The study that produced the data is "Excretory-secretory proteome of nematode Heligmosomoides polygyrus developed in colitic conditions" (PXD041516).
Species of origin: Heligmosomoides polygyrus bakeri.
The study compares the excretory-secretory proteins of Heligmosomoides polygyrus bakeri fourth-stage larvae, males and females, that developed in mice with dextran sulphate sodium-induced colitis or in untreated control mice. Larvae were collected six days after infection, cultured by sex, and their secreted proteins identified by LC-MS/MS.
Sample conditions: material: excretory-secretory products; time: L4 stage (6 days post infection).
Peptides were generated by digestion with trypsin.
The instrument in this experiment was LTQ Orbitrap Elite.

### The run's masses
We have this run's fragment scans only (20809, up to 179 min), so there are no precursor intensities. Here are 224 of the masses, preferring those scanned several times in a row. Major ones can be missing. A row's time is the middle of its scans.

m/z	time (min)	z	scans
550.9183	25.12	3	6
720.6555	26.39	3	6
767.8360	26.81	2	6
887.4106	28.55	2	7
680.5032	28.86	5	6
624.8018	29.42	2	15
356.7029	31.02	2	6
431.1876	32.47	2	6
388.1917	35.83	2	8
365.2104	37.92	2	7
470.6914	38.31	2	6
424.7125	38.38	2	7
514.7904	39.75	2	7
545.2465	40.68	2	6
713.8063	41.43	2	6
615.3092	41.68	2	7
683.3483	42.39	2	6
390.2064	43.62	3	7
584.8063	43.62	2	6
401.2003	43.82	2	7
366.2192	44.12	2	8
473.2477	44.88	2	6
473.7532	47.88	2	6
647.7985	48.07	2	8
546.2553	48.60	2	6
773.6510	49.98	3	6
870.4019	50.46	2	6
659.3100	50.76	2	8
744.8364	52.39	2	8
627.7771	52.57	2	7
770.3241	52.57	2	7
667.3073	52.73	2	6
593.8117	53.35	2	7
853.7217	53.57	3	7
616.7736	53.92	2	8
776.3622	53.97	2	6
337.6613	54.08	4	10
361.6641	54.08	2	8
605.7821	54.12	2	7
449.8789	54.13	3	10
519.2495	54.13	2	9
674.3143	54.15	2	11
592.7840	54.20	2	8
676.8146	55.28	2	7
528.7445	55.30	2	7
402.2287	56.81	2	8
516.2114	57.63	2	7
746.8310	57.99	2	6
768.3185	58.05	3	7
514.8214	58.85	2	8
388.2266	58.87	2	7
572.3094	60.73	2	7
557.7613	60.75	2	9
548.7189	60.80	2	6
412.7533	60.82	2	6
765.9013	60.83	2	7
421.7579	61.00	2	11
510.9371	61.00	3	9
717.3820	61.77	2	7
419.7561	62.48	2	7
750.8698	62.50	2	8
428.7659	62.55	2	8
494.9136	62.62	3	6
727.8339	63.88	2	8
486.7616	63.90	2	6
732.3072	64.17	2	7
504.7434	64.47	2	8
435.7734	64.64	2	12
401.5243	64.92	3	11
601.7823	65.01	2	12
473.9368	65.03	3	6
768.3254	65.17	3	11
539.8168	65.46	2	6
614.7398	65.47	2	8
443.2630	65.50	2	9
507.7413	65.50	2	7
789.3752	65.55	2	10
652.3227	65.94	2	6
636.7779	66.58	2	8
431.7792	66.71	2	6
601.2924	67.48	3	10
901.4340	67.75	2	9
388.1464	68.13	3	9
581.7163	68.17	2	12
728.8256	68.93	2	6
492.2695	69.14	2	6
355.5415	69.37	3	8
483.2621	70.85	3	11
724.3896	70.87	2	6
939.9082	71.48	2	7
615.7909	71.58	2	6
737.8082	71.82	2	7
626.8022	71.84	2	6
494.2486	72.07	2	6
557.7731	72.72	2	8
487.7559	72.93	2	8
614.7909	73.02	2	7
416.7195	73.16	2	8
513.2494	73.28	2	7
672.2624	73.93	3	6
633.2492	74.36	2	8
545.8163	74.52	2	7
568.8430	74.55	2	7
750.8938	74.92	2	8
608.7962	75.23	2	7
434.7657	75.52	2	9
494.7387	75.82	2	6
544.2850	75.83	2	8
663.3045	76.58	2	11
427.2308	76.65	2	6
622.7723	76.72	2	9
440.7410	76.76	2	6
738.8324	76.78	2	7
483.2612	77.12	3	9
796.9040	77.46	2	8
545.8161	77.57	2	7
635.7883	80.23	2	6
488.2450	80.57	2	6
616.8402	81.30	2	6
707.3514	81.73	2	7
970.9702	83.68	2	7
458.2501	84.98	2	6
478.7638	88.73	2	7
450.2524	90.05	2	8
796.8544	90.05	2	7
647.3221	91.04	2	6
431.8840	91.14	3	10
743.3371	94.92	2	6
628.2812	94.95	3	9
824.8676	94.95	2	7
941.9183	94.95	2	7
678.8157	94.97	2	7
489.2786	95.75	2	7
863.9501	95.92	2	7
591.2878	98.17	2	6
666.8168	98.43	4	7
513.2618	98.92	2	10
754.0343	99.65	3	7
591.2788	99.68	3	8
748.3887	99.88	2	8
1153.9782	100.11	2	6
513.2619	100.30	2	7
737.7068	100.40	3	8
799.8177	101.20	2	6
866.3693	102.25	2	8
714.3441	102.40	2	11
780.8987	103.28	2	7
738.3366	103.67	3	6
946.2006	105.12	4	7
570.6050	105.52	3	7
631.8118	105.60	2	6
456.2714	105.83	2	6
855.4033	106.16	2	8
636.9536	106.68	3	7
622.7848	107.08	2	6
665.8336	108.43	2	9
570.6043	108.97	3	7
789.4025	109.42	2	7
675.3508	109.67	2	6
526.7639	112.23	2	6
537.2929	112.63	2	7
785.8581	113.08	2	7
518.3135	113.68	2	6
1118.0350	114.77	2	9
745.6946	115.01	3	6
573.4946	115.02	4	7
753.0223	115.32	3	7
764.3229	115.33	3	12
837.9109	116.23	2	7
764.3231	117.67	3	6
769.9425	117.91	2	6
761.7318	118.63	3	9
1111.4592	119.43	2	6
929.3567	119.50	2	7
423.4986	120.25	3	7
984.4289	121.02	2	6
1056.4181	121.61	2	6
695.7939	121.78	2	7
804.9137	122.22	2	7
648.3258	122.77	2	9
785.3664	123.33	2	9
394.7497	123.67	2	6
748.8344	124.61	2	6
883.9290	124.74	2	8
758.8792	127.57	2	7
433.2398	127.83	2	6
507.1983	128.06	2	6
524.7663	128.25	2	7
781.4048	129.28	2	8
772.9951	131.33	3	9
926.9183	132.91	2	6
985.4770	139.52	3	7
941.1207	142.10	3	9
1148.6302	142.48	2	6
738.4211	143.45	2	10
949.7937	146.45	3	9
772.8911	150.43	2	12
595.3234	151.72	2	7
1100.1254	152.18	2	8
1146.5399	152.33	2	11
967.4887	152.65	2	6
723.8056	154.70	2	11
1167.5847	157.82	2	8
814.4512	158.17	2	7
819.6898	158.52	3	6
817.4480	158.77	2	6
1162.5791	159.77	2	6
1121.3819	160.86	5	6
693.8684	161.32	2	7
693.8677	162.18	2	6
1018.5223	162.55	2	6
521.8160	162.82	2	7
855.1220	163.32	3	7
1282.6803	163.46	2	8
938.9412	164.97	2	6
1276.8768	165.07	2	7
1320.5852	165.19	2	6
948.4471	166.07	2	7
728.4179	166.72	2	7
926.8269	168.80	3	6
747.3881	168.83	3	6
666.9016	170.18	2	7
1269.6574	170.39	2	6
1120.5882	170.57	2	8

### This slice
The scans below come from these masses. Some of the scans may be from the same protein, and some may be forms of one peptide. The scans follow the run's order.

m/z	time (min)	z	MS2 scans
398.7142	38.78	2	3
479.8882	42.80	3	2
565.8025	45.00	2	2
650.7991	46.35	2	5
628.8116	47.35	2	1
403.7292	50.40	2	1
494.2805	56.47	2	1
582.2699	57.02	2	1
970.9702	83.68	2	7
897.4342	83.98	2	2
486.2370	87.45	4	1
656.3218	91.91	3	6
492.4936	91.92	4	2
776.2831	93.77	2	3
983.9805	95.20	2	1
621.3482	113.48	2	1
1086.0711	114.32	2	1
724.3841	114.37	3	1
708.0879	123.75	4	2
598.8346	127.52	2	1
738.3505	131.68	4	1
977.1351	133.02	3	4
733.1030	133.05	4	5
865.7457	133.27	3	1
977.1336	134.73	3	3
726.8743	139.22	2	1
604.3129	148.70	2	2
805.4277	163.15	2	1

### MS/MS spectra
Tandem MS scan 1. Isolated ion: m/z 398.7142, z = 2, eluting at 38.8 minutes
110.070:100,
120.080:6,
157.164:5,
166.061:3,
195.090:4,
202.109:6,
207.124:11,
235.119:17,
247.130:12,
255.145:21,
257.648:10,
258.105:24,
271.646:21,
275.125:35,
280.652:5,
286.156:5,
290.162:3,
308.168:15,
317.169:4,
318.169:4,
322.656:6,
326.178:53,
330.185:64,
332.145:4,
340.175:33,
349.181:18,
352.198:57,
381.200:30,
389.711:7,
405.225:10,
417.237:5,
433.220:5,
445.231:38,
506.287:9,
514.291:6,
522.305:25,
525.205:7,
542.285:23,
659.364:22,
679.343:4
Assigned peaks:
m/z 255.145: y2+ +HV
m/z 352.198: y3+ +P
m/z 522.305: y5+ +GL
m/z 659.364: y6+ +H
m/z 330.185: y6++
m/z 275.125: b2+ +HH
m/z 332.145: b3+ +G
m/z 445.231: b4+ +L
m/z 542.285: b5+ +P
m/z 271.646: b5++
m/z 679.343: b6+ +H
m/z 340.175: b6++
m/z 247.130: a2+
m/z 417.237: a4+
m/z 514.291: a5+
m/z 389.711: precursor-H2O++
m/z 207.124: internal-PH-CO
m/z 235.119: internal-PH
m/z 405.225: internal-HGLP
m/z 110.070: imm. H
Sequence: HHGLPHV
How sure: 0.98
Source protein: GLOBIN domain-containing protein (HPBE_LOCUS8958, A0A183FNA3)

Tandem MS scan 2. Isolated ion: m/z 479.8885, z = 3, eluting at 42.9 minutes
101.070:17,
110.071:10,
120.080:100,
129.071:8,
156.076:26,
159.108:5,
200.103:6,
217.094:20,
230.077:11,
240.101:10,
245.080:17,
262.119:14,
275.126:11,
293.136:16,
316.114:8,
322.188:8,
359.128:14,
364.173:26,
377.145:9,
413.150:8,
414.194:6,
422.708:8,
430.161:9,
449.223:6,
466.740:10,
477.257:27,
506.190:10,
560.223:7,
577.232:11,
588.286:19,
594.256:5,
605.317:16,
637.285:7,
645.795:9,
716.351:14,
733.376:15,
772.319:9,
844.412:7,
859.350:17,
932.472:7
Assigned peaks:
m/z 156.076: y1+ +H
m/z 293.136: y2+ +H
m/z 364.173: y3+ +A
m/z 477.257: y4+ +L
m/z 605.317: y5+ +Q
m/z 733.376: y6+ +Q
m/z 932.472: y8+ +AQ
m/z 466.740: y8++
m/z 645.795: y11++ +NDE
m/z 262.119: b2+ +FN
m/z 377.145: b3+ +D
m/z 506.190: b4+ +E
m/z 577.232: b5+ +A
m/z 275.126: y2-H2O+
m/z 588.286: y5-NH3+
m/z 716.351: y6-NH3+
m/z 844.412: y7-NH3+
m/z 422.708: y7-NH3++
m/z 637.285: y11-NH3++
m/z 200.103: internal-AQ
m/z 230.077: internal-ND
m/z 316.114: internal-DEA
m/z 322.188: internal-LAH
m/z 430.161: internal-NDEA
m/z 101.070: imm. Q
m/z 110.071: imm. H
m/z 120.080: imm. F
Sequence: FNDEAQQQLAHH
How sure: 0.99
Source protein: GLOBIN domain-containing protein (HPBE_LOCUS8958, A0A183FNA3)

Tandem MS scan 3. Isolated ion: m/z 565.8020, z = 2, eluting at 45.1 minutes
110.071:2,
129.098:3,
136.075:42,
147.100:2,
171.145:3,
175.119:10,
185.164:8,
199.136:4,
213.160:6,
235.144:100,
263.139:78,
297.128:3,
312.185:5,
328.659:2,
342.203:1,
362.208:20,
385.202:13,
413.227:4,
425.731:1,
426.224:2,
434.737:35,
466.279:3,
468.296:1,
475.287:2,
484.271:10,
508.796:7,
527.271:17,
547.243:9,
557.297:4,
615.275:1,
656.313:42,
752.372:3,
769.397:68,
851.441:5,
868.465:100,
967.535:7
Assigned peaks:
m/z 175.119: y1+ +R
m/z 413.227: y3+ +TH
m/z 527.271: y4+ +N
m/z 656.313: y5+ +E
m/z 328.659: y5++
m/z 769.397: y6+ +L
m/z 385.202: y6++
m/z 868.465: y7+ +V
m/z 434.737: y7++
m/z 967.535: y8+ +V
m/z 484.271: y8++
m/z 263.139: b2+ +YV
m/z 362.208: b3+ +V
m/z 752.372: y6-NH3+
m/z 851.441: y7-NH3+
m/z 425.731: y7-H2O++
m/z 426.224: y7-NH3++
m/z 235.144: a2+
m/z 185.164: internal-VL-CO
m/z 213.160: internal-VL
m/z 342.203: internal-VLE
m/z 110.071: imm. H
m/z 136.075: imm. Y
Sequence: YVVLENTHR
How sure: 0.99
Source protein: Intermediate filament protein A (HPBE_LOCUS11501, A0A3P8CL22)

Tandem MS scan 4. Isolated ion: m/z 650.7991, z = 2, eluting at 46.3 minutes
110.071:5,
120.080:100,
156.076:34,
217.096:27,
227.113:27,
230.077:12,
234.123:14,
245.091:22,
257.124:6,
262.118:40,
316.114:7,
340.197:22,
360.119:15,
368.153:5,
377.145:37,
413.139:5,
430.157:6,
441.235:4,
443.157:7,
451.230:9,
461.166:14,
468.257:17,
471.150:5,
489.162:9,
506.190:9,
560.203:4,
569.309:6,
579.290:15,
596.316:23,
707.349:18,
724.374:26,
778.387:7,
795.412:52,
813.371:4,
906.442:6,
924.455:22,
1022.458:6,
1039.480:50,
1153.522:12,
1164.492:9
Compared with scan 2, the neutral mass is about 137.06 Da lighter. The peaks in common include that scan's b2+, b3+, b4+ and y1+. Shifted by that mass: that scan's y3+ to 227.113 (y2+ here), y4+ to 340.197 (y3+ here), y5+ to 468.257 (y4+ here), y6+ to 596.316 (y5+ here), y8+ to 795.412 (y7+ here).
Assigned peaks:
m/z 156.076: y1+ +H
m/z 227.113: y2+ +A
m/z 340.197: y3+ +L
m/z 468.257: y4+ +Q
m/z 596.316: y5+ +Q
m/z 724.374: y6+ +Q
m/z 795.412: y7+ +A
m/z 924.455: y8+ +E
m/z 1039.480: y9+ +D
m/z 1153.522: y10+ +N
m/z 262.118: b2+ +FN
m/z 377.145: b3+ +D
m/z 506.190: b4+ +E
m/z 451.230: y4-NH3+
m/z 579.290: y5-NH3+
m/z 707.349: y6-NH3+
m/z 778.387: y7-NH3+
m/z 906.442: y8-H2O+
m/z 1022.458: y9-NH3+
m/z 245.091: b2-NH3+
m/z 360.119: b3-NH3+
m/z 489.162: b4-NH3+
m/z 560.203: b5-NH3+
m/z 234.123: a2+
m/z 230.077: internal-ND
m/z 257.124: internal-QQ
m/z 316.114: internal-DEA
m/z 430.157: internal-NDEA
m/z 110.071: imm. H
m/z 120.080: imm. F
Sequence: FNDEAQQQLAH
How sure: 0.99
Source protein: GLOBIN domain-containing protein (HPBE_LOCUS8958, A0A183FNA3)

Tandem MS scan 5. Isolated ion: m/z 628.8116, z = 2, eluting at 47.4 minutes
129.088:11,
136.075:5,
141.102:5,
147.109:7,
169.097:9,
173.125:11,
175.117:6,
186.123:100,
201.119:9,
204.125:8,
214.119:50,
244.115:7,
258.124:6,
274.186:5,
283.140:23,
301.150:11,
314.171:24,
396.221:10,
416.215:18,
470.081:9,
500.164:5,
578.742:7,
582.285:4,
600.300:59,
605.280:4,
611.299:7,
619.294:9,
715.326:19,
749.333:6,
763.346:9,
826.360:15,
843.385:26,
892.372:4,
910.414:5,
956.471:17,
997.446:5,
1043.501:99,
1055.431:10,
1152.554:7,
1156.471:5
Assigned peaks:
m/z 416.215: y4+
m/z 600.300: y6+ +PS
m/z 715.326: y7+ +D
m/z 843.385: y8+ +Q
m/z 956.471: y9+ +I
m/z 1043.501: y10+ +S
m/z 214.119: b2+ +NV
m/z 301.150: b3+ +S
m/z 582.285: y6-H2O+
m/z 826.360: y8-NH3+
m/z 283.140: b3-H2O+
m/z 396.221: b4-H2O+
m/z 186.123: a2+
Sequence: NVSIQDPSPDGK
How sure: 0.99
Source protein: Intermediate filament protein A (HPBE_LOCUS11501, A0A3P8CL22)

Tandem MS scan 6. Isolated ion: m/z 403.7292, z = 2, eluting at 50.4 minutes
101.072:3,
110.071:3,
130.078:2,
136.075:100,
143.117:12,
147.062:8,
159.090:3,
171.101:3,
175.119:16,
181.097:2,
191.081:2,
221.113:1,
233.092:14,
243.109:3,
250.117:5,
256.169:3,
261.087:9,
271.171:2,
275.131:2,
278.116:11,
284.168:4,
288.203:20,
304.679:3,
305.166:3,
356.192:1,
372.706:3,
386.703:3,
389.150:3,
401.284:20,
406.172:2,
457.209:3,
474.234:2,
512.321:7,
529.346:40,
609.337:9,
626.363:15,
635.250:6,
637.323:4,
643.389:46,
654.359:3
Assigned peaks:
m/z 175.119: y1+ +R
m/z 288.203: y2+ +L
m/z 401.284: y3+ +I
m/z 529.346: y5+ +AG
m/z 278.116: b2+ +NY
m/z 406.172: b4+ +AG
m/z 512.321: y5-NH3+
m/z 261.087: b2-NH3+
m/z 389.150: b4-NH3+
m/z 250.117: a2+
m/z 136.075: imm. Y
Sequence: NYAGILR
How sure: 0.85
Source protein: Beta-glucuronidase (HPBE_LOCUS13996, A0A183FZ52)

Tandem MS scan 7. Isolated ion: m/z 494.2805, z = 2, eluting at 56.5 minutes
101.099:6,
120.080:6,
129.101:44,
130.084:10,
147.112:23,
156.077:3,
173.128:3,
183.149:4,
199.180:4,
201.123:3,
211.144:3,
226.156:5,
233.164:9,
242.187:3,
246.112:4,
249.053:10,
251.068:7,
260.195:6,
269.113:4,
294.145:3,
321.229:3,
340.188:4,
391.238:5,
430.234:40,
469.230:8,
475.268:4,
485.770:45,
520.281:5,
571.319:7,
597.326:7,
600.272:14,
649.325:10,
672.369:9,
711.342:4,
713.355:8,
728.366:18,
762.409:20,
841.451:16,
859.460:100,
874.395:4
Assigned peaks:
m/z 147.112: y1+ +K
m/z 260.195: y2+ +I
m/z 391.238: y3+ +M
m/z 520.281: y4+ +E
m/z 649.325: y5+ +E
m/z 762.409: y6+ +L
m/z 859.460: y7+ +P
m/z 430.234: y7++
m/z 226.156: b2+ +KP
m/z 597.326: b5+ +LEE
m/z 728.366: b6+ +M
m/z 841.451: b7+ +I
m/z 129.101: y1-H2O+
m/z 242.187: y2-H2O+
m/z 321.229: b3-H2O+
m/z 711.342: b6-NH3+
m/z 485.770: precursor-NH3++
m/z 183.149: internal-PL-CO
m/z 211.144: internal-PL
m/z 340.188: internal-PLE
m/z 469.230: internal-PLEE
m/z 600.272: internal-PLEEM
m/z 713.355: internal-PLEEMI
Sequence: KPLEEMIK
How sure: 0.99
Source protein: Annexin (HPBE_LOCUS26498, A0A183GUX9)

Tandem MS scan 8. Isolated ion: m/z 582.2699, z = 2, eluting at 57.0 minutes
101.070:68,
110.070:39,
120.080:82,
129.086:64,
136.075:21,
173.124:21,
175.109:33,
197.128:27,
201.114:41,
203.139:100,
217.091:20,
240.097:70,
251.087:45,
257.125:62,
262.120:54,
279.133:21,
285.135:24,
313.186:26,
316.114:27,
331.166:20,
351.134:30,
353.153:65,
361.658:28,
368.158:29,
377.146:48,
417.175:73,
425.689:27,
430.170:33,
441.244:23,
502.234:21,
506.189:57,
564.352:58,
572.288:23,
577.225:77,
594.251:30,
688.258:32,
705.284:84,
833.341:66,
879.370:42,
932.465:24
Relative to scan 4, this peptide measures about 137.06 Da lighter. Recurring here: scan 4's b2+, b3+ and b4+. Shifted by that mass: scan 4's y3+ to 203.139 (y2+ here).
Assigned peaks:
m/z 203.139: y2+ +LA
m/z 262.120: b2+ +FN
m/z 377.146: b3+ +D
m/z 506.189: b4+ +E
m/z 577.225: b5+ +A
m/z 705.284: b6+ +Q
m/z 833.341: b7+ +Q
m/z 313.186: y3-H2O+
m/z 441.244: y4-H2O+
m/z 688.258: b6-NH3+
m/z 316.114: internal-DEA
m/z 101.070: imm. Q
m/z 120.080: imm. F
Sequence: FNDEAQQQLA
How sure: 0.99
Source protein: GLOBIN domain-containing protein (HPBE_LOCUS8958, A0A183FNA3)

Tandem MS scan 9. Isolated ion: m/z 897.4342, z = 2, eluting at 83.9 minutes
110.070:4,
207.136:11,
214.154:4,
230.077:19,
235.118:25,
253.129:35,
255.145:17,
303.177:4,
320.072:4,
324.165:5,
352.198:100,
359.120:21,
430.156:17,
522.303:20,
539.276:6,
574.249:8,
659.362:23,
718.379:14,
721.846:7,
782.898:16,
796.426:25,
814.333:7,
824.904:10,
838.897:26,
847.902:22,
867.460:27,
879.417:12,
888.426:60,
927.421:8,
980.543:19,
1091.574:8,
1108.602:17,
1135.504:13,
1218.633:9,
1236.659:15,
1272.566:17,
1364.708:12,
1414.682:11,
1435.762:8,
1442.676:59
Relative to scan 1, this peptide measures about 997.44 Da heavier. Recurring here: scan 1's y2+, y3+, y5+ and y6+. Shifted by that mass, divided by the ion's charge: that scan's b2+ to 1272.566 (b11+ here), b4+ to 1442.676 (b13+ here), b6++ to 838.897 (b15++ here).
Assigned peaks:
m/z 255.145: y2+ +HV
m/z 352.198: y3+ +P
m/z 522.303: y5+ +GL
m/z 659.362: y6+ +H
m/z 796.426: y7+ +H
m/z 867.460: y8+ +A
m/z 980.543: y9+ +L
m/z 1108.602: y10+ +Q
m/z 1236.659: y11+ +Q
m/z 1364.708: y12+ +Q
m/z 1435.762: y13+ +A
m/z 718.379: y13++
m/z 782.898: y14++ +E
m/z 230.077: b2+ +ND
m/z 359.120: b3+ +E
m/z 430.156: b4+ +A
m/z 814.333: b7+ +QQQ
m/z 927.421: b8+ +L
m/z 1135.504: b10+ +AH
m/z 1272.566: b11+ +H
m/z 1442.676: b13+ +GL
m/z 721.846: b13++
m/z 838.897: b15++ +PH
m/z 1091.574: y10-NH3+
m/z 1414.682: a13+
m/z 888.426: precursor-H2O++
m/z 235.118: internal-PH
m/z 110.070: imm. H
Sequence: NDEAQQQLAHHGLPHV
How sure: 0.99
Source protein: GLOBIN domain-containing protein (HPBE_LOCUS8958, A0A183FNA3)

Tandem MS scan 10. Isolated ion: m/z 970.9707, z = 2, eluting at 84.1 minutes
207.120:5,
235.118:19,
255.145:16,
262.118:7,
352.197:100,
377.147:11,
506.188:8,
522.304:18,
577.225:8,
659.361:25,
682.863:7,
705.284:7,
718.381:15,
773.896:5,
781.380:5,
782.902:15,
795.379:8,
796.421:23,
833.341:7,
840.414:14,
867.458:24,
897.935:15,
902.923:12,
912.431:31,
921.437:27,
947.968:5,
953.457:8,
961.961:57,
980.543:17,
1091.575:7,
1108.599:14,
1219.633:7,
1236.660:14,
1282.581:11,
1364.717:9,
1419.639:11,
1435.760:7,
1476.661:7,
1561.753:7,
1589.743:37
Relative to scan 9, the neutral mass is about 147.07 Da heavier. Shared peaks include scan 9's y8+, y9+, y10+, y11+, y12+, y13+, y13++ and y14++. Shifted by that mass: that scan's b2+ to 377.147 (b3+ here), b3+ to 506.188 (b4+ here), b4+ to 577.225 (b5+ here), b10+ to 1282.581 (b11+ here), b11+ to 1419.639 (b12+ here).
Assigned peaks:
m/z 255.145: y2+ +HV
m/z 352.197: y3+ +P
m/z 522.304: y5+ +GL
m/z 659.361: y6+ +H
m/z 796.421: y7+ +H
m/z 867.458: y8+ +A
m/z 980.543: y9+ +L
m/z 1108.599: y10+ +Q
m/z 1236.660: y11+ +Q
m/z 1364.717: y12+ +Q
m/z 682.863: y12++
m/z 1435.760: y13+ +A
m/z 718.381: y13++
m/z 782.902: y14++ +E
m/z 840.414: y15++ +D
m/z 262.118: b2+ +FN
m/z 377.147: b3+ +D
m/z 506.188: b4+ +E
m/z 577.225: b5+ +A
m/z 705.284: b6+ +Q
m/z 833.341: b7+ +Q
m/z 1282.581: b11+
m/z 1419.639: b12+ +H
m/z 1476.661: b13+ +G
m/z 1589.743: b14+ +L
m/z 795.379: b14++
m/z 912.431: b16++ +PH
m/z 1091.575: y10-NH3+
m/z 1219.633: y11-NH3+
m/z 773.896: y14-H2O++
m/z 1561.753: a14+
m/z 961.961: precursor-H2O++
m/z 235.118: internal-PH
Sequence: FNDEAQQQLAHHGLPHV
How sure: 0.99
Source protein: GLOBIN domain-containing protein (HPBE_LOCUS8958, A0A183FNA3)

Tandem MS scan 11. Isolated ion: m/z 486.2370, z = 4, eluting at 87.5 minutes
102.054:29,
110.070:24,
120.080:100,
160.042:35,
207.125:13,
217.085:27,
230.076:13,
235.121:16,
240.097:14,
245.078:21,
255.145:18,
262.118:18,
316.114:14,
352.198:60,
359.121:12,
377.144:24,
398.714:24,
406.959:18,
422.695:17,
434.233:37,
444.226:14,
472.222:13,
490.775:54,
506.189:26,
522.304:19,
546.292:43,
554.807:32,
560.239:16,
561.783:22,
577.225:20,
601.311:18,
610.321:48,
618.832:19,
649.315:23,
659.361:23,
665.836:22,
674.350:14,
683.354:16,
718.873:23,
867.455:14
Compared with scan 10, the neutral mass is about 0.99 Da heavier. The peaks in common include that scan's b3+, b4+, b5+, y2+, y3+, y5+, y6+ and y8+. Moved by the same mass, divided by the ion's charge: that scan's y12++ to 683.354, y13++ to 718.873.
Assigned peaks:
m/z 255.145: y2+ +HV
m/z 352.198: y3+ +P
m/z 522.304: y5+ +GL
m/z 659.361: y6+ +H
m/z 398.714: y7++ +H
m/z 867.455: y8+ +A
m/z 434.233: y8++
m/z 490.775: y9++ +L
m/z 554.807: y10++ +Q
m/z 618.832: y11++ +Q
m/z 683.354: y12++ +Q(+0.98)
m/z 718.873: y13++ +A
m/z 262.118: b2+ +FN
m/z 377.144: b3+ +D
m/z 506.189: b4+ +E
m/z 577.225: b5+ +A
m/z 546.292: y10-NH3++
m/z 610.321: y11-NH3++
m/z 207.125: internal-PH-CO
m/z 230.076: internal-ND
m/z 235.121: internal-PH
m/z 245.078: internal-DE
m/z 316.114: internal-DEA
m/z 359.121: internal-NDE
m/z 102.054: imm. E
m/z 110.070: imm. H
m/z 120.080: imm. F
Sequence: FNDEAQ(+0.98)QQLAHHGLPHV
How sure: 0.75
Also possible: FNDEAQQ(+0.98)QLAHHGLPHV (0.15)
Source protein: GLOBIN domain-containing protein (HPBE_LOCUS8958, A0A183FNA3)

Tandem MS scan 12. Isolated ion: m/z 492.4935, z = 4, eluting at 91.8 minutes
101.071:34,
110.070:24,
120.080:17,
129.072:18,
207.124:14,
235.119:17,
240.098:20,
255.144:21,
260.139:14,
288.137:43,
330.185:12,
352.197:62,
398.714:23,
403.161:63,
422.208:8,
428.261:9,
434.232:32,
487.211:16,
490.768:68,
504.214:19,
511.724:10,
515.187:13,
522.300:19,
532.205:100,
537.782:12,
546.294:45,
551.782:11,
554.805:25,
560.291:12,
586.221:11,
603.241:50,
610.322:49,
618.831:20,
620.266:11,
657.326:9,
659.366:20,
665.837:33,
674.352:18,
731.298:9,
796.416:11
Compared with scan 10, the neutral mass is about 26.02 Da heavier. Shared peaks include that scan's y2+, y3+, y5+, y6+ and y7+. Shifted by that mass: that scan's b2+ to 288.137, b3+ to 403.161, b4+ to 532.205, b5+ to 603.241, b6+ to 731.298.
Assigned peaks:
m/z 255.144: y2+ +HV
m/z 352.197: y3+ +P
m/z 522.300: y5+ +GL
m/z 659.366: y6+ +H
m/z 330.185: y6++
m/z 796.416: y7+ +H
m/z 398.714: y7++
m/z 434.232: y8++ +A
m/z 490.768: y9++ +L
m/z 554.805: y10++ +Q
m/z 618.831: y11++ +Q
m/z 288.137: b2+ +(+26.02)-FN
m/z 403.161: b3+ +D
m/z 532.205: b4+ +E
m/z 603.241: b5+ +A
m/z 731.298: b6+ +Q
m/z 546.294: y10-NH3++
m/z 610.322: y11-NH3++
m/z 674.352: y12-NH3++
m/z 586.221: b5-NH3+
m/z 260.139: a2+
m/z 207.124: internal-PH-CO
m/z 235.119: internal-PH
m/z 101.071: imm. Q
m/z 110.070: imm. H
m/z 120.080: imm. F
Sequence: (+26.02)-FNDEAQQQLAHHGLPHV
How sure: 0.90
Source protein: GLOBIN domain-containing protein (HPBE_LOCUS8958, A0A183FNA3)

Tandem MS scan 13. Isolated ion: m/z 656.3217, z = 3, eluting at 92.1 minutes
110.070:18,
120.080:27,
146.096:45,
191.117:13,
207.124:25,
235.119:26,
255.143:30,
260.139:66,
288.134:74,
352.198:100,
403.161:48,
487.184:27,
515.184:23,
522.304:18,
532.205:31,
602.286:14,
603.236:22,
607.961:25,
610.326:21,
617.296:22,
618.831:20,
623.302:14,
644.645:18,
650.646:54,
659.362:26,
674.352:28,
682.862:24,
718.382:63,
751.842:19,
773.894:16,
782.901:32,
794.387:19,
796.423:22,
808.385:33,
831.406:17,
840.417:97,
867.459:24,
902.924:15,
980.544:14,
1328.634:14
The same neutral mass as scan 12, in a different charge state and at about the same time. Recurring here: scan 12's b4+, b5+, y2+, y3+, y5+, y6+, y7+ and y11++.
Assigned peaks:
m/z 255.143: y2+ +HV
m/z 352.198: y3+ +P
m/z 522.304: y5+ +GL
m/z 659.362: y6+ +H
m/z 796.423: y7+ +H
m/z 867.459: y8+ +A
m/z 980.544: y9+ +L
m/z 618.831: y11++ +QQ
m/z 682.862: y12++ +Q
m/z 718.382: y13++ +A
m/z 782.901: y14++ +E
m/z 840.417: y15++ +D
m/z 288.134: b2+ +(+26.02)-FN
m/z 403.161: b3+ +D
m/z 532.205: b4+ +E
m/z 603.236: b5+ +A
m/z 751.842: b13++
m/z 808.385: b14++ +L
m/z 610.326: y11-NH3++
m/z 674.352: y12-NH3++
m/z 773.894: y14-H2O++
m/z 831.406: y15-H2O++
m/z 146.096: a1+
m/z 260.139: a2+
m/z 650.646: precursor-NH3+++
m/z 207.124: internal-PH-CO
m/z 235.119: internal-PH
m/z 110.070: imm. H
m/z 120.080: imm. F
Sequence: (+26.02)-FNDEAQQQLAHHGLPHV
How sure: 0.85
Source protein: GLOBIN domain-containing protein (HPBE_LOCUS8958, A0A183FNA3)

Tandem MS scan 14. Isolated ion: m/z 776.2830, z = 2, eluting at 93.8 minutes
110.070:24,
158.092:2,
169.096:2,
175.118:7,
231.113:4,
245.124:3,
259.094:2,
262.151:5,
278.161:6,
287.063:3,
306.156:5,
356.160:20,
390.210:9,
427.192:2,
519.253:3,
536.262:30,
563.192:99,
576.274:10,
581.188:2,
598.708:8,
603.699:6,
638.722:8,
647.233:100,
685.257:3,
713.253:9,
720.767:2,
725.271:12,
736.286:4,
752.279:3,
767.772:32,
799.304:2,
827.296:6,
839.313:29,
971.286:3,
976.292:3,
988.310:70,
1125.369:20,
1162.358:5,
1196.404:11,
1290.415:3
Assigned peaks:
m/z 175.118: y1+ +R
m/z 262.151: y2+ +S
m/z 390.210: y3+ +Q
m/z 519.253: y4+ +E
m/z 576.274: y5+ +G
m/z 725.271: y6+ +C(+45.99)
m/z 839.313: y7+ +N
m/z 988.310: y8+ +C(+45.99)
m/z 1125.369: y9+ +H
m/z 563.192: y9++
m/z 1196.404: y10+ +A
m/z 598.708: y10++
m/z 647.233: y11++ +P
m/z 720.767: y12++ +F
m/z 356.160: b3+ +(-17.03)-QFP
m/z 713.253: b6+ +AHC(+45.99)
m/z 827.296: b7+ +N
m/z 976.292: b8+ +C(+45.99)
m/z 1162.358: b10+ +GE
m/z 1290.415: b11+ +Q
m/z 158.092: y1-NH3+
m/z 245.124: y2-NH3+
m/z 971.286: y8-NH3+
m/z 638.722: y11-NH3++
m/z 231.113: a2+
m/z 685.257: a6+
m/z 799.304: a7+
m/z 767.772: precursor-NH3++
m/z 169.096: internal-PA
m/z 287.063: internal-HC(+45.99)
m/z 306.156: internal-PAH
m/z 110.070: imm. H
Sequence: (-17.03)-QFPAHC(+45.99)NC(+45.99)GEQSR
How sure: 0.99
Source protein: Col_cuticle_N domain-containing protein (HPBE_LOCUS6824, A0A183FIR9)

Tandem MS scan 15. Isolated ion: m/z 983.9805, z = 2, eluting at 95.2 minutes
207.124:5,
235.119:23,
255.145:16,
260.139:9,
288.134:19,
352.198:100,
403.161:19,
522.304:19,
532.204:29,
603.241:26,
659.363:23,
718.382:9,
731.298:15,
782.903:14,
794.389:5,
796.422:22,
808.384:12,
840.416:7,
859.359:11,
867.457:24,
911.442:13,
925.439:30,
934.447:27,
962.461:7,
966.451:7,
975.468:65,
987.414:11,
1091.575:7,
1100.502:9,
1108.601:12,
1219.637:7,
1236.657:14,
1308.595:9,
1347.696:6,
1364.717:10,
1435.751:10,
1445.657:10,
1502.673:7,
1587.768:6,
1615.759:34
The same neutral mass as scan 12, at another charge, but 3 min later. The peaks in common include scan 12's b4+, b5+, b6+, y2+, y3+, y5+, y6+ and y7+.
Assigned peaks:
m/z 255.145: y2+ +HV
m/z 352.198: y3+ +P
m/z 522.304: y5+ +GL
m/z 659.363: y6+ +H
m/z 796.422: y7+ +H
m/z 867.457: y8+ +A
m/z 1108.601: y10+ +QL
m/z 1236.657: y11+ +Q
m/z 1364.717: y12+ +Q
m/z 1435.751: y13+ +A
m/z 718.382: y13++
m/z 782.903: y14++ +E
m/z 840.416: y15++ +D
m/z 288.134: b2+ +(+26.02)-FN
m/z 403.161: b3+ +D
m/z 532.204: b4+ +E
m/z 603.241: b5+ +A
m/z 731.298: b6+ +Q
m/z 859.359: b7+ +Q
m/z 987.414: b8+ +Q
m/z 1100.502: b9+ +L
m/z 1308.595: b11+ +AH
m/z 1445.657: b12+ +H
m/z 1502.673: b13+ +G
m/z 1615.759: b14+ +L
m/z 808.384: b14++
m/z 925.439: b16++ +PH
m/z 1091.575: y10-NH3+
m/z 1219.637: y11-NH3+
m/z 1347.696: y12-NH3+
m/z 260.139: a2+
m/z 1587.768: a14+
m/z 975.468: precursor-NH3++
m/z 207.124: internal-PH-CO
m/z 235.119: internal-PH
Sequence: (+26.02)-FNDEAQQQLAHHGLPHV
How sure: 0.80
Source protein: GLOBIN domain-containing protein (HPBE_LOCUS8958, A0A183FNA3), if the peptide is right

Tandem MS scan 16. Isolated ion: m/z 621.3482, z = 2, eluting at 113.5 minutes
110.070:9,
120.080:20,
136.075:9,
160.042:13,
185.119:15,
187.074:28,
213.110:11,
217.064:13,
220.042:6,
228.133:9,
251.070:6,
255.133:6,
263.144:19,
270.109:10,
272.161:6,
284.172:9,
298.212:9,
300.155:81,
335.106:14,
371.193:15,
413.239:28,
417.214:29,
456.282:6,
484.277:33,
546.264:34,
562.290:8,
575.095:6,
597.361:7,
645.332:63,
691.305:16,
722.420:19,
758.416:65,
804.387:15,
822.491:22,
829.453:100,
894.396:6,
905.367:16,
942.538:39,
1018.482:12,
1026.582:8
Assigned peaks:
m/z 546.264: y5+
m/z 645.332: y6+ +V
m/z 758.416: y7+ +I
m/z 829.453: y8+ +A
m/z 942.538: y9+ +L
m/z 187.074: b2+ +DA
m/z 300.155: b3+ +L
m/z 413.239: b4+ +L
m/z 484.277: b5+ +A
m/z 597.361: b6+ +I
m/z 272.161: a3+
m/z 456.282: a5+
m/z 298.212: internal-ALL
Sequence: DALLAIVEGNRA
How sure: 0.99
Source protein: Annexin (HPBE_LOCUS26498, A0A183GUX9)

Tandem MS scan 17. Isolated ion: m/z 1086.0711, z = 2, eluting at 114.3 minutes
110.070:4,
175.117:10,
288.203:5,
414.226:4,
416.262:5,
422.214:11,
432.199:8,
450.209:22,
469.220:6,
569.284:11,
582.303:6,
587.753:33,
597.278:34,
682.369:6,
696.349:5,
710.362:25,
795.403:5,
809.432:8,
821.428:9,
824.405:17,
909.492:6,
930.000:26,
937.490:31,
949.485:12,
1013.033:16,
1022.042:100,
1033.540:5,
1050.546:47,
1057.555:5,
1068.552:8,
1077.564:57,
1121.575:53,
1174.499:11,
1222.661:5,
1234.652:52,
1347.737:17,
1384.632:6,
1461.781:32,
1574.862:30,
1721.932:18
Assigned peaks:
m/z 175.117: y1+ +R
m/z 288.203: y2+ +L
m/z 416.262: y3+ +Q
m/z 821.428: y6+ +NQY
m/z 949.485: y7+ +Q
m/z 1121.575: y9+ +AT
m/z 1234.652: y10+ +L
m/z 1347.737: y11+ +I
m/z 1461.781: y12+ +N
m/z 1574.862: y13+ +L
m/z 1721.932: y14+ +F
m/z 930.000: y15++ +H
m/z 1022.042: y17++ +PS
m/z 1057.555: y18++ +A
m/z 450.209: b5+
m/z 597.278: b6+ +F
m/z 710.362: b7+ +L
m/z 824.405: b8+ +N
m/z 937.490: b9+ +I
m/z 1222.661: b12+ +LAT
m/z 1013.033: y17-H2O++
m/z 432.199: b5-H2O+
m/z 1033.540: b10-NH3+
m/z 422.214: a5+
m/z 569.284: a6+
m/z 682.369: a7+
m/z 909.492: a9+
m/z 1077.564: precursor-NH3++
m/z 469.220: internal-PSHF
m/z 582.303: internal-PSHFL
m/z 696.349: internal-PSHFLN
m/z 110.070: imm. H
Sequence: GAPSHFLNILATQNQYQLR
How sure: 0.99
Source protein: Annexin (HPBE_LOCUS26498, A0A183GUX9)

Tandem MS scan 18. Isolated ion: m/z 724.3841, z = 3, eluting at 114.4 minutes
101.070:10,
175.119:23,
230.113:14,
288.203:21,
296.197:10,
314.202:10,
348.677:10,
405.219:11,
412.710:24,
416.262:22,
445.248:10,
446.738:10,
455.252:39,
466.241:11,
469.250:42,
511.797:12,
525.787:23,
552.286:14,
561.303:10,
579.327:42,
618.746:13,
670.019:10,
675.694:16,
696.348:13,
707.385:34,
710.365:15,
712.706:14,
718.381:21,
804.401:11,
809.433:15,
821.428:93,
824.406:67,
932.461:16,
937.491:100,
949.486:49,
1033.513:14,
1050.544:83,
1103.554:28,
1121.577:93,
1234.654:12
Same neutral mass as scan 17, in a different charge state and at about the same time. The peaks in common include scan 17's b9+, y1+, y2+, y3+, y6+, y7+, y9+ and y10+.
Assigned peaks:
m/z 175.119: y1+ +R
m/z 288.203: y2+ +L
m/z 416.262: y3+ +Q
m/z 579.327: y4+ +Y
m/z 707.385: y5+ +Q
m/z 821.428: y6+ +N
m/z 949.486: y7+ +Q
m/z 1050.544: y8+ +T
m/z 1121.577: y9+ +A
m/z 1234.654: y10+ +L
m/z 710.365: b7+
m/z 824.406: b8+ +N
m/z 412.710: b8++
m/z 937.491: b9+ +I
m/z 469.250: b9++
m/z 525.787: b10++ +L
m/z 561.303: b11++ +A
m/z 804.401: y6-NH3+
m/z 932.461: y7-NH3+
m/z 1033.513: y8-NH3+
m/z 1103.554: y9-H2O+
m/z 552.286: y9-H2O++
m/z 101.070: a2+
m/z 718.381: precursor-H2O+++
m/z 230.113: internal-TQ
m/z 696.348: internal-PSHFLN
Sequence: GAPSHFLNILATQNQYQLR
How sure: 0.99
Source protein: Annexin (HPBE_LOCUS26498, A0A183GUX9)

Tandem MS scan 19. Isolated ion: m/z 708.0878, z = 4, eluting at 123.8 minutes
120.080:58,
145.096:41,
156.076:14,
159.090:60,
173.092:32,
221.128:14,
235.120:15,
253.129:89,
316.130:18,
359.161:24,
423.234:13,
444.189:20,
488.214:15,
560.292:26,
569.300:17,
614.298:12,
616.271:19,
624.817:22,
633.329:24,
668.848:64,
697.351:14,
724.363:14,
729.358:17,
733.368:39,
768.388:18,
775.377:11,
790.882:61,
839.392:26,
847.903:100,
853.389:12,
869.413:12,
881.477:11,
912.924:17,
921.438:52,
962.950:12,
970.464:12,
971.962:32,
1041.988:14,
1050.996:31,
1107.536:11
Assigned peaks:
m/z 156.076: y1+ +H
m/z 253.129: y2+ +P
m/z 423.234: y4+ +GL
m/z 560.292: y5+ +H
m/z 697.351: y6+ +H
m/z 768.388: y7+ +A
m/z 881.477: y8+ +L
m/z 569.300: y10++ +QQ
m/z 633.329: y11++ +Q
m/z 668.848: y12++ +A
m/z 733.368: y13++ +E
m/z 790.882: y14++ +D
m/z 847.903: y15++ +N
m/z 921.438: y16++ +F
m/z 971.962: y17++ +T
m/z 1050.996: y19++ +GT
m/z 1107.536: y20++ +L
m/z 173.092: b2+ +TA
m/z 488.214: b4+ +WE
m/z 616.271: b5+ +Q
m/z 729.358: b6+ +L
m/z 235.120: y2-H2O+
m/z 624.817: y11-NH3++
m/z 724.363: y13-H2O++
m/z 839.392: y15-NH3++
m/z 912.924: y16-NH3++
m/z 962.950: y17-H2O++
m/z 1041.988: y19-H2O++
m/z 869.413: b8-H2O+
m/z 970.464: b9-H2O+
m/z 145.096: a2+
m/z 316.130: internal-WE
m/z 444.189: internal-WEQ
m/z 120.080: imm. F
m/z 159.090: imm. W
Sequence: TAWEQLGTTFNDEAQQQLAHHGLPH
How sure: 0.99
Source protein: GLOBIN domain-containing protein (HPBE_LOCUS8958, A0A183FNA3)

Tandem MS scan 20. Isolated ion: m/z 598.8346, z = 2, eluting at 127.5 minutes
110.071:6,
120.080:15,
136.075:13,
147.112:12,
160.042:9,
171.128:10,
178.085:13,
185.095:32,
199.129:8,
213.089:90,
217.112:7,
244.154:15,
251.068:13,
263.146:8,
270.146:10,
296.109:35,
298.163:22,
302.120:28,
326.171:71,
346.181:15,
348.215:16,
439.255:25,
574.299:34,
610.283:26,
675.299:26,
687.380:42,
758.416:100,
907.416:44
Assigned peaks:
m/z 346.181: y3+ +GNR
m/z 574.299: y5+ +VE
m/z 687.380: y6+ +I
m/z 758.416: y7+ +A
m/z 213.089: b2+ +(+26.02)-DA
m/z 326.171: b3+ +L
m/z 439.255: b4+ +L
m/z 185.095: a2+
Sequence: (+26.02)-DALLAIVEGNR
How sure: 0.85
Source protein: Annexin (HPBE_LOCUS26498, A0A183GUX9)

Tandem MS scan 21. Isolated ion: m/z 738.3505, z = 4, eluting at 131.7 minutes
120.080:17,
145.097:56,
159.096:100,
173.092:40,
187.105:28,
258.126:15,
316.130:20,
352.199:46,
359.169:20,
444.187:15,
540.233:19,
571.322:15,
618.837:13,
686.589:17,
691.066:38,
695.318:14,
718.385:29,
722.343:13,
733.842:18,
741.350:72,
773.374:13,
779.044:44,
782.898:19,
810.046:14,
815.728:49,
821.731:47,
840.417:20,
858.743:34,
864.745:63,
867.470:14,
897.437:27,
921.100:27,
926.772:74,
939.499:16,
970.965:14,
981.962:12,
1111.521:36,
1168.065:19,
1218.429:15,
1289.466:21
Assigned peaks: no assignments
Sequence: unknown

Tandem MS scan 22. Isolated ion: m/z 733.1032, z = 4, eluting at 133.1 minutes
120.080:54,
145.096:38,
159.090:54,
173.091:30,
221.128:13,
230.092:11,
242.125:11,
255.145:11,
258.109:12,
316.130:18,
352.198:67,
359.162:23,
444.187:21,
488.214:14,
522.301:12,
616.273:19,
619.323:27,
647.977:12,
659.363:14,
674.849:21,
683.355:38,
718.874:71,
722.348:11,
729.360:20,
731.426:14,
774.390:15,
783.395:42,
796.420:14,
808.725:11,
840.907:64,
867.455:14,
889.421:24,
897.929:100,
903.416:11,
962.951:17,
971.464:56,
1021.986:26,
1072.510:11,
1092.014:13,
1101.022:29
Assigned peaks:
m/z 255.145: y2+ +HV
m/z 352.198: y3+ +P
m/z 522.301: y5+ +GL
m/z 659.363: y6+ +H
m/z 796.420: y7+ +H
m/z 867.455: y8+ +A
m/z 619.323: y11++ +Q(+0.98)QL
m/z 683.355: y12++ +Q
m/z 718.874: y13++ +A
m/z 783.395: y14++ +E
m/z 840.907: y15++ +D
m/z 897.929: y16++ +N
m/z 971.464: y17++ +F
m/z 647.977: y17+++
m/z 1021.986: y18++ +T
m/z 1072.510: y19++ +T
m/z 1101.022: y20++ +G
m/z 173.091: b2+ +TA
m/z 488.214: b4+ +WE
m/z 616.273: b5+ +Q
m/z 729.360: b6+ +L
m/z 774.390: y14-H2O++
m/z 889.421: y16-NH3++
m/z 962.951: y17-NH3++
m/z 1092.014: y20-H2O++
m/z 145.096: a2+
m/z 258.109: internal-EQ
m/z 316.130: internal-WE
m/z 444.187: internal-WEQ
m/z 120.080: imm. F
m/z 159.090: imm. W
Sequence: TAWEQLGTTFNDEAQQ(+0.98)QLAHHGLPHV
How sure: 0.50
Also possible: TAWEQLGTTFNDEAQQQ(+0.98)LAHHGLPHV (0.40); TAWEQLGTTFNDEAQ(+0.98)QQLAHHGLPHV (0.10)
Source protein: GLOBIN domain-containing protein (HPBE_LOCUS8958, A0A183FNA3)

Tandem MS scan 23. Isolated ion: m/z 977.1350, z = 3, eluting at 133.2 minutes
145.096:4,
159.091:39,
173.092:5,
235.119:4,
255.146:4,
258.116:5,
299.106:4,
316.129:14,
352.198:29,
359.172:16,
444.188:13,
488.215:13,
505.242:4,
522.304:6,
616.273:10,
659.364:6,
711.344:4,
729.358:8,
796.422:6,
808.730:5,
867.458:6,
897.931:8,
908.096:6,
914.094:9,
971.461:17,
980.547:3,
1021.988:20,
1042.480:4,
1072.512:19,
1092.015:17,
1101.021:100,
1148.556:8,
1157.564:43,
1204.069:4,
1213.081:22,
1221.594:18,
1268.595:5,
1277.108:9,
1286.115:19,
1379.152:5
Assigned peaks:
m/z 255.146: y2+ +HV
m/z 352.198: y3+ +P
m/z 522.304: y5+ +GL
m/z 659.364: y6+ +H
m/z 796.422: y7+ +H
m/z 867.458: y8+ +A
m/z 980.547: y9+ +L
m/z 897.931: y16++
m/z 971.461: y17++ +F
m/z 1021.988: y18++ +T
m/z 1072.512: y19++ +T
m/z 1101.021: y20++ +G
m/z 1157.564: y21++ +L
m/z 1221.594: y22++ +Q
m/z 1286.115: y23++ +E
m/z 1379.152: y24++ +W
m/z 173.092: b2+ +TA
m/z 359.172: b3+ +W
m/z 488.215: b4+ +E
m/z 616.273: b5+ +Q
m/z 729.358: b6+ +L
m/z 1092.015: y20-H2O++
m/z 1148.556: y21-H2O++
m/z 1213.081: y22-NH3++
m/z 1277.108: y23-H2O++
m/z 711.344: b6-H2O+
m/z 145.096: a2+
m/z 235.119: internal-PH
m/z 316.129: internal-WE
m/z 444.188: internal-WEQ
m/z 159.091: imm. W
Sequence: TAWEQLGTTFNDEAQ(+0.98)QQLAHHGLPHV
How sure: 0.25
Also possible: TAWEQLGTTFNDEAQQ(+0.98)QLAHHGLPHV (0.25); TAWEQLGTTFN(+0.98)DEAQQQLAHHGLPHV (0.25); TAWEQLGTTFNDEAQQQ(+0.98)LAHHGLPHV (0.25)
Source protein: GLOBIN domain-containing protein (HPBE_LOCUS8958, A0A183FNA3)

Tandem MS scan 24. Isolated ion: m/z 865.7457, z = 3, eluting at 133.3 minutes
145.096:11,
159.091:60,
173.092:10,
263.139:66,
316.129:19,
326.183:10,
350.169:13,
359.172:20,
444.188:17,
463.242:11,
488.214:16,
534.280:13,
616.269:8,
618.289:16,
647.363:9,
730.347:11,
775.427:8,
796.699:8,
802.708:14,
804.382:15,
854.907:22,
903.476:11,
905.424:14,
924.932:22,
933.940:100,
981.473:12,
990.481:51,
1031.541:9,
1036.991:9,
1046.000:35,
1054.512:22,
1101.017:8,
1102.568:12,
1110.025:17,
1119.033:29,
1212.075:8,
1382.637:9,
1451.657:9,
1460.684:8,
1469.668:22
Against scan 19, this peptide measures about 234.11 Da lighter. Recurring here: that scan's b2+, b4+ and b5+. Shifted by that mass, divided by the ion's charge: that scan's y5+ to 326.183 (y3+ here), y6+ to 463.242 (y4+ here), y7+ to 534.280 (y5+ here), y8+ to 647.363 (y6+ here), y16++ to 804.382 (y14++ here).
Assigned peaks:
m/z 326.183: y3+ +HGL
m/z 463.242: y4+ +H
m/z 534.280: y5+ +A
m/z 647.363: y6+ +L
m/z 775.427: y7+ +Q
m/z 903.476: y8+ +Q
m/z 1031.541: y9+ +Q
m/z 1102.568: y10+ +A
m/z 1460.684: y13+ +NDE
m/z 804.382: y14++ +F
m/z 854.907: y15++ +T
m/z 905.424: y16++ +T
m/z 933.940: y17++ +G
m/z 990.481: y18++ +L
m/z 1054.512: y19++ +Q
m/z 1119.033: y20++ +E
m/z 1212.075: y21++ +W
m/z 173.092: b2+ +TA
m/z 359.172: b3+ +W
m/z 488.214: b4+ +E
m/z 616.269: b5+ +Q
m/z 924.932: y17-H2O++
m/z 981.473: y18-H2O++
m/z 1046.000: y19-NH3++
m/z 1110.025: y20-H2O++
m/z 145.096: a2+
m/z 316.129: internal-WE
m/z 350.169: internal-TTF
m/z 444.188: internal-WEQ
m/z 159.091: imm. W
Sequence: TAWEQLGTTFNDEAQQQLAHHGL
How sure: 0.99
Source protein: GLOBIN domain-containing protein (HPBE_LOCUS8958, A0A183FNA3)

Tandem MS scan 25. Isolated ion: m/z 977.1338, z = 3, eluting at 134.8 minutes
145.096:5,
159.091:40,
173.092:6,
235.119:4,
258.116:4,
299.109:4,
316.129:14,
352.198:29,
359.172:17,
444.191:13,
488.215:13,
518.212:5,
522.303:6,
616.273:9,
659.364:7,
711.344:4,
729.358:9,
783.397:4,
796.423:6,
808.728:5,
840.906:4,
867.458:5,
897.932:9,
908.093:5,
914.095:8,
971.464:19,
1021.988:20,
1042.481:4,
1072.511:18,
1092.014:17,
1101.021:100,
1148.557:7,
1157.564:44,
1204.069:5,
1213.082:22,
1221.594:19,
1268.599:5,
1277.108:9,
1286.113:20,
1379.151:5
Assigned peaks:
m/z 352.198: y3+ +PHV
m/z 522.303: y5+ +GL
m/z 659.364: y6+ +H
m/z 796.423: y7+ +H
m/z 867.458: y8+ +A
m/z 783.397: y14++
m/z 840.906: y15++ +D
m/z 897.932: y16++ +N
m/z 971.464: y17++ +F
m/z 1021.988: y18++ +T
m/z 1072.511: y19++ +T
m/z 1101.021: y20++ +G
m/z 1157.564: y21++ +L
m/z 1221.594: y22++ +Q
m/z 1286.113: y23++ +E
m/z 1379.151: y24++ +W
m/z 173.092: b2+ +TA
m/z 359.172: b3+ +W
m/z 488.215: b4+ +E
m/z 616.273: b5+ +Q
m/z 729.358: b6+ +L
m/z 1092.014: y20-H2O++
m/z 1148.557: y21-H2O++
m/z 1213.082: y22-NH3++
m/z 1277.108: y23-H2O++
m/z 711.344: b6-H2O+
m/z 145.096: a2+
m/z 235.119: internal-PH
m/z 316.129: internal-WE
m/z 444.191: internal-WEQ
m/z 159.091: imm. W
Sequence: TAWEQLGTTFNDEAQQ(+0.98)QLAHHGLPHV
How sure: 0.30
Also possible: TAWEQLGTTFNDEAQQQ(+0.98)LAHHGLPHV (0.30); TAWEQLGTTFNDEAQ(+0.98)QQLAHHGLPHV (0.30)
Source protein: GLOBIN domain-containing protein (HPBE_LOCUS8958, A0A183FNA3)

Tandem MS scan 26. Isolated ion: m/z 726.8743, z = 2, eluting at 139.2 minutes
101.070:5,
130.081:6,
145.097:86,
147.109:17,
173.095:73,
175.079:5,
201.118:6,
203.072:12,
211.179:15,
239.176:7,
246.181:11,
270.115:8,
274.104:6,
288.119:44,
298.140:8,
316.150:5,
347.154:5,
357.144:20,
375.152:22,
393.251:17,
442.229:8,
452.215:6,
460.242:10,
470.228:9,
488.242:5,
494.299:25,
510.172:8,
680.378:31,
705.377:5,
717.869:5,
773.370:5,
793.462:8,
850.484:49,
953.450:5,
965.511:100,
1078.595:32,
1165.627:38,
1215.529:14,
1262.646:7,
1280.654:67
Assigned peaks:
m/z 246.181: y2+ +VK
m/z 393.251: y3+ +F
m/z 494.299: y4+ +T
m/z 680.378: y5+ +W
m/z 793.462: y6+ +L
m/z 850.484: y7+ +G
m/z 965.511: y8+ +D
m/z 1078.595: y9+ +L
m/z 1165.627: y10+ +S
m/z 1280.654: y11+ +D
m/z 173.095: b2+ +TA
m/z 288.119: b3+ +D
m/z 375.152: b4+ +S
m/z 773.370: b8+
m/z 1262.646: y11-H2O+
m/z 357.144: b4-H2O+
m/z 470.228: b5-H2O+
m/z 145.097: a2+
m/z 347.154: a4+
m/z 717.869: precursor-H2O++
m/z 274.104: internal-ADS
m/z 298.140: internal-DSL-H2O
m/z 316.150: internal-DSL
Sequence: TADSLDGLWTFVK
How sure: 0.99
Source protein: Beta-glucuronidase (HPBE_LOCUS13996, A0A183FZ52)

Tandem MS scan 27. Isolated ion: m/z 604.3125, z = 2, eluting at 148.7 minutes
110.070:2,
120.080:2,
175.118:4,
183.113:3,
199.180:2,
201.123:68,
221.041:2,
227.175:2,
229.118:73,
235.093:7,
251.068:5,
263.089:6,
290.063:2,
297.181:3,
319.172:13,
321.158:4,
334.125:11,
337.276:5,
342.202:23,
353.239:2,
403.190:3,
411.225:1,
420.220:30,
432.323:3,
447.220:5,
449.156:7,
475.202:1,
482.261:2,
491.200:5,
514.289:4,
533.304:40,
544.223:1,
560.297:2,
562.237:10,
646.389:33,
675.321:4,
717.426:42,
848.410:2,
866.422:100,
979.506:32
Assigned peaks:
m/z 175.118: y1+ +R
m/z 319.172: y3+ +GS
m/z 420.220: y4+ +T
m/z 533.304: y5+ +I
m/z 646.389: y6+ +L
m/z 717.426: y7+ +A
m/z 866.422: y8+ +C(+45.99)
m/z 979.506: y9+ +L
m/z 229.118: b2+ +DL
m/z 342.202: b3+ +L
m/z 491.200: b4+ +C(+45.99)
m/z 562.237: b5+ +A
m/z 675.321: b6+ +L
m/z 403.190: y4-NH3+
m/z 848.410: y8-H2O+
m/z 544.223: b5-H2O+
m/z 201.123: a2+
m/z 199.180: internal-LL-CO
m/z 221.041: internal-C(+45.99)A
m/z 227.175: internal-LL
m/z 235.093: internal-LC(+45.99)-CO
m/z 263.089: internal-LC(+45.99)
m/z 334.125: internal-LC(+45.99)A
Sequence: DLLC(+45.99)ALITGSR
How sure: 0.99
Source protein: Annexin (HPBE_LOCUS26498, A0A183GUX9)

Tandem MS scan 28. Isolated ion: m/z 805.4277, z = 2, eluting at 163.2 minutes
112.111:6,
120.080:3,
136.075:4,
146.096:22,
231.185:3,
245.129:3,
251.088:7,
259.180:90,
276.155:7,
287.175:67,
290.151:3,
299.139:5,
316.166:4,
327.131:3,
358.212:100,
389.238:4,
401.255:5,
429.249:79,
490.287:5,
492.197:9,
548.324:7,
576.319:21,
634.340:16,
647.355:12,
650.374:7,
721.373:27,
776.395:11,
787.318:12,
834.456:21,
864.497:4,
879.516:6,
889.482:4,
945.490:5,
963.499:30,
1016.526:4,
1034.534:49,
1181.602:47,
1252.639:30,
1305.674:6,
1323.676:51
Assigned peaks:
m/z 276.155: y2+ +EK
m/z 389.238: y3+ +I
m/z 490.287: y4+ +T
m/z 634.340: y6+ +GS
m/z 721.373: y7+ +S
m/z 834.456: y8+ +L
m/z 963.499: y9+ +E
m/z 1034.534: y10+ +A
m/z 1181.602: y11+ +F
m/z 1252.639: y12+ +A
m/z 1323.676: y13+ +A
m/z 287.175: b2+ +(+26.02)-IF
m/z 358.212: b3+ +A
m/z 429.249: b4+ +A
m/z 576.319: b5+ +F
m/z 647.355: b6+ +A
m/z 776.395: b7+ +E
m/z 889.482: b8+ +L
m/z 945.490: y9-H2O+
m/z 1016.526: y10-H2O+
m/z 1305.674: y13-H2O+
m/z 112.111: a1+
m/z 259.180: a2+
m/z 401.255: a4+
m/z 548.324: a5+
m/z 290.151: internal-FAA
m/z 120.080: imm. F
Sequence: (+26.02)-IFAAFAELSGSTIEK
How sure: 0.85
Source protein: Annexin (HPBE_LOCUS26498, A0A183GUX9)

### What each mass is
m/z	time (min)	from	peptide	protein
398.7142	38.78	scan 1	HHGLPHV	GLOBIN domain-containing protein (A0A183FNA3)
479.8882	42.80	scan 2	FNDEAQQQLAHH	GLOBIN domain-containing protein (A0A183FNA3)
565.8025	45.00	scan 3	YVVLENTHR	Intermediate filament protein A (A0A3P8CL22)
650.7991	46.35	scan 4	FNDEAQQQLAH	GLOBIN domain-containing protein (A0A183FNA3)
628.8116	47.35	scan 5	NVSIQDPSPDGK	Intermediate filament protein A (A0A3P8CL22)
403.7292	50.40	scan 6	NYAGILR	Beta-glucuronidase (A0A183FZ52)
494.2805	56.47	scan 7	KPLEEMIK	Annexin (A0A183GUX9)
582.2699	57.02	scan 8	FNDEAQQQLA	GLOBIN domain-containing protein (A0A183FNA3)
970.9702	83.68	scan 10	FNDEAQQQLAHHGLPHV	GLOBIN domain-containing protein (A0A183FNA3)
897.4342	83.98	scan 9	NDEAQQQLAHHGLPHV	GLOBIN domain-containing protein (A0A183FNA3)
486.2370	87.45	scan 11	FNDEAQ(+0.98)QQLAHHGLPHV (site uncertain)	GLOBIN domain-containing protein (A0A183FNA3)
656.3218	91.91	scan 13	(+26.02)-FNDEAQQQLAHHGLPHV	GLOBIN domain-containing protein (A0A183FNA3)
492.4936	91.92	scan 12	(+26.02)-FNDEAQQQLAHHGLPHV	GLOBIN domain-containing protein (A0A183FNA3)
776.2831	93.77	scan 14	(-17.03)-QFPAHC(+45.99)NC(+45.99)GEQSR	Col_cuticle_N domain-containing protein (A0A183FIR9)
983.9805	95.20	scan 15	(+26.02)-FNDEAQQQLAHHGLPHV (uncertain)	GLOBIN domain-containing protein (A0A183FNA3), if the peptide is right
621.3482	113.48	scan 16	DALLAIVEGNRA	Annexin (A0A183GUX9)
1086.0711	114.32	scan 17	GAPSHFLNILATQNQYQLR	Annexin (A0A183GUX9)
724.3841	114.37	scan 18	GAPSHFLNILATQNQYQLR	Annexin (A0A183GUX9)
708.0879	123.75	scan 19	TAWEQLGTTFNDEAQQQLAHHGLPH	GLOBIN domain-containing protein (A0A183FNA3)
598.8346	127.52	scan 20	(+26.02)-DALLAIVEGNR	Annexin (A0A183GUX9)
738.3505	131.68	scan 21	unassigned	-
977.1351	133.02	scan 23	TAWEQLGTTFNDEAQ(+0.98)QQLAHHGLPHV (site uncertain)	GLOBIN domain-containing protein (A0A183FNA3)
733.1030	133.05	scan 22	TAWEQLGTTFNDEAQQ(+0.98)QLAHHGLPHV (site uncertain)	GLOBIN domain-containing protein (A0A183FNA3)
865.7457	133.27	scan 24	TAWEQLGTTFNDEAQQQLAHHGL	GLOBIN domain-containing protein (A0A183FNA3)
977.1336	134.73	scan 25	TAWEQLGTTFNDEAQQ(+0.98)QLAHHGLPHV (site uncertain)	GLOBIN domain-containing protein (A0A183FNA3)
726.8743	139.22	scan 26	TADSLDGLWTFVK	Beta-glucuronidase (A0A183FZ52)
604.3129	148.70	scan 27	DLLC(+45.99)ALITGSR	Annexin (A0A183GUX9)
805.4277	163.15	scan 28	(+26.02)-IFAAFAELSGSTIEK	Annexin (A0A183GUX9)

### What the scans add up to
- Scans 1, 2, 4, 8, 9, 10, 11, 12, 13, 19, 22, 23, 24 and 25: 9 peptides of GLOBIN domain-containing protein (HPBE_LOCUS8958, A0A183FNA3). These scans cover residues 151-176 of its 176 residues. Scan 15 may belong here too.
- Scans 3 and 5: 2 peptides of Intermediate filament protein A (HPBE_LOCUS11501, A0A3P8CL22). These scans cover residues 466-486 of its 578 residues.
- Scans 6 and 26: 2 peptides of Beta-glucuronidase (HPBE_LOCUS13996, A0A183FZ52). These scans cover residues 28-40 and 204-210 of its 627 residues.
- Scans 7, 16, 17, 18, 20, 27 and 28: 6 peptides of Annexin (HPBE_LOCUS26498, A0A183GUX9). These scans cover residues 14-24, 54-72, 74-88, 159-166 and 175-186 of its 186 residues.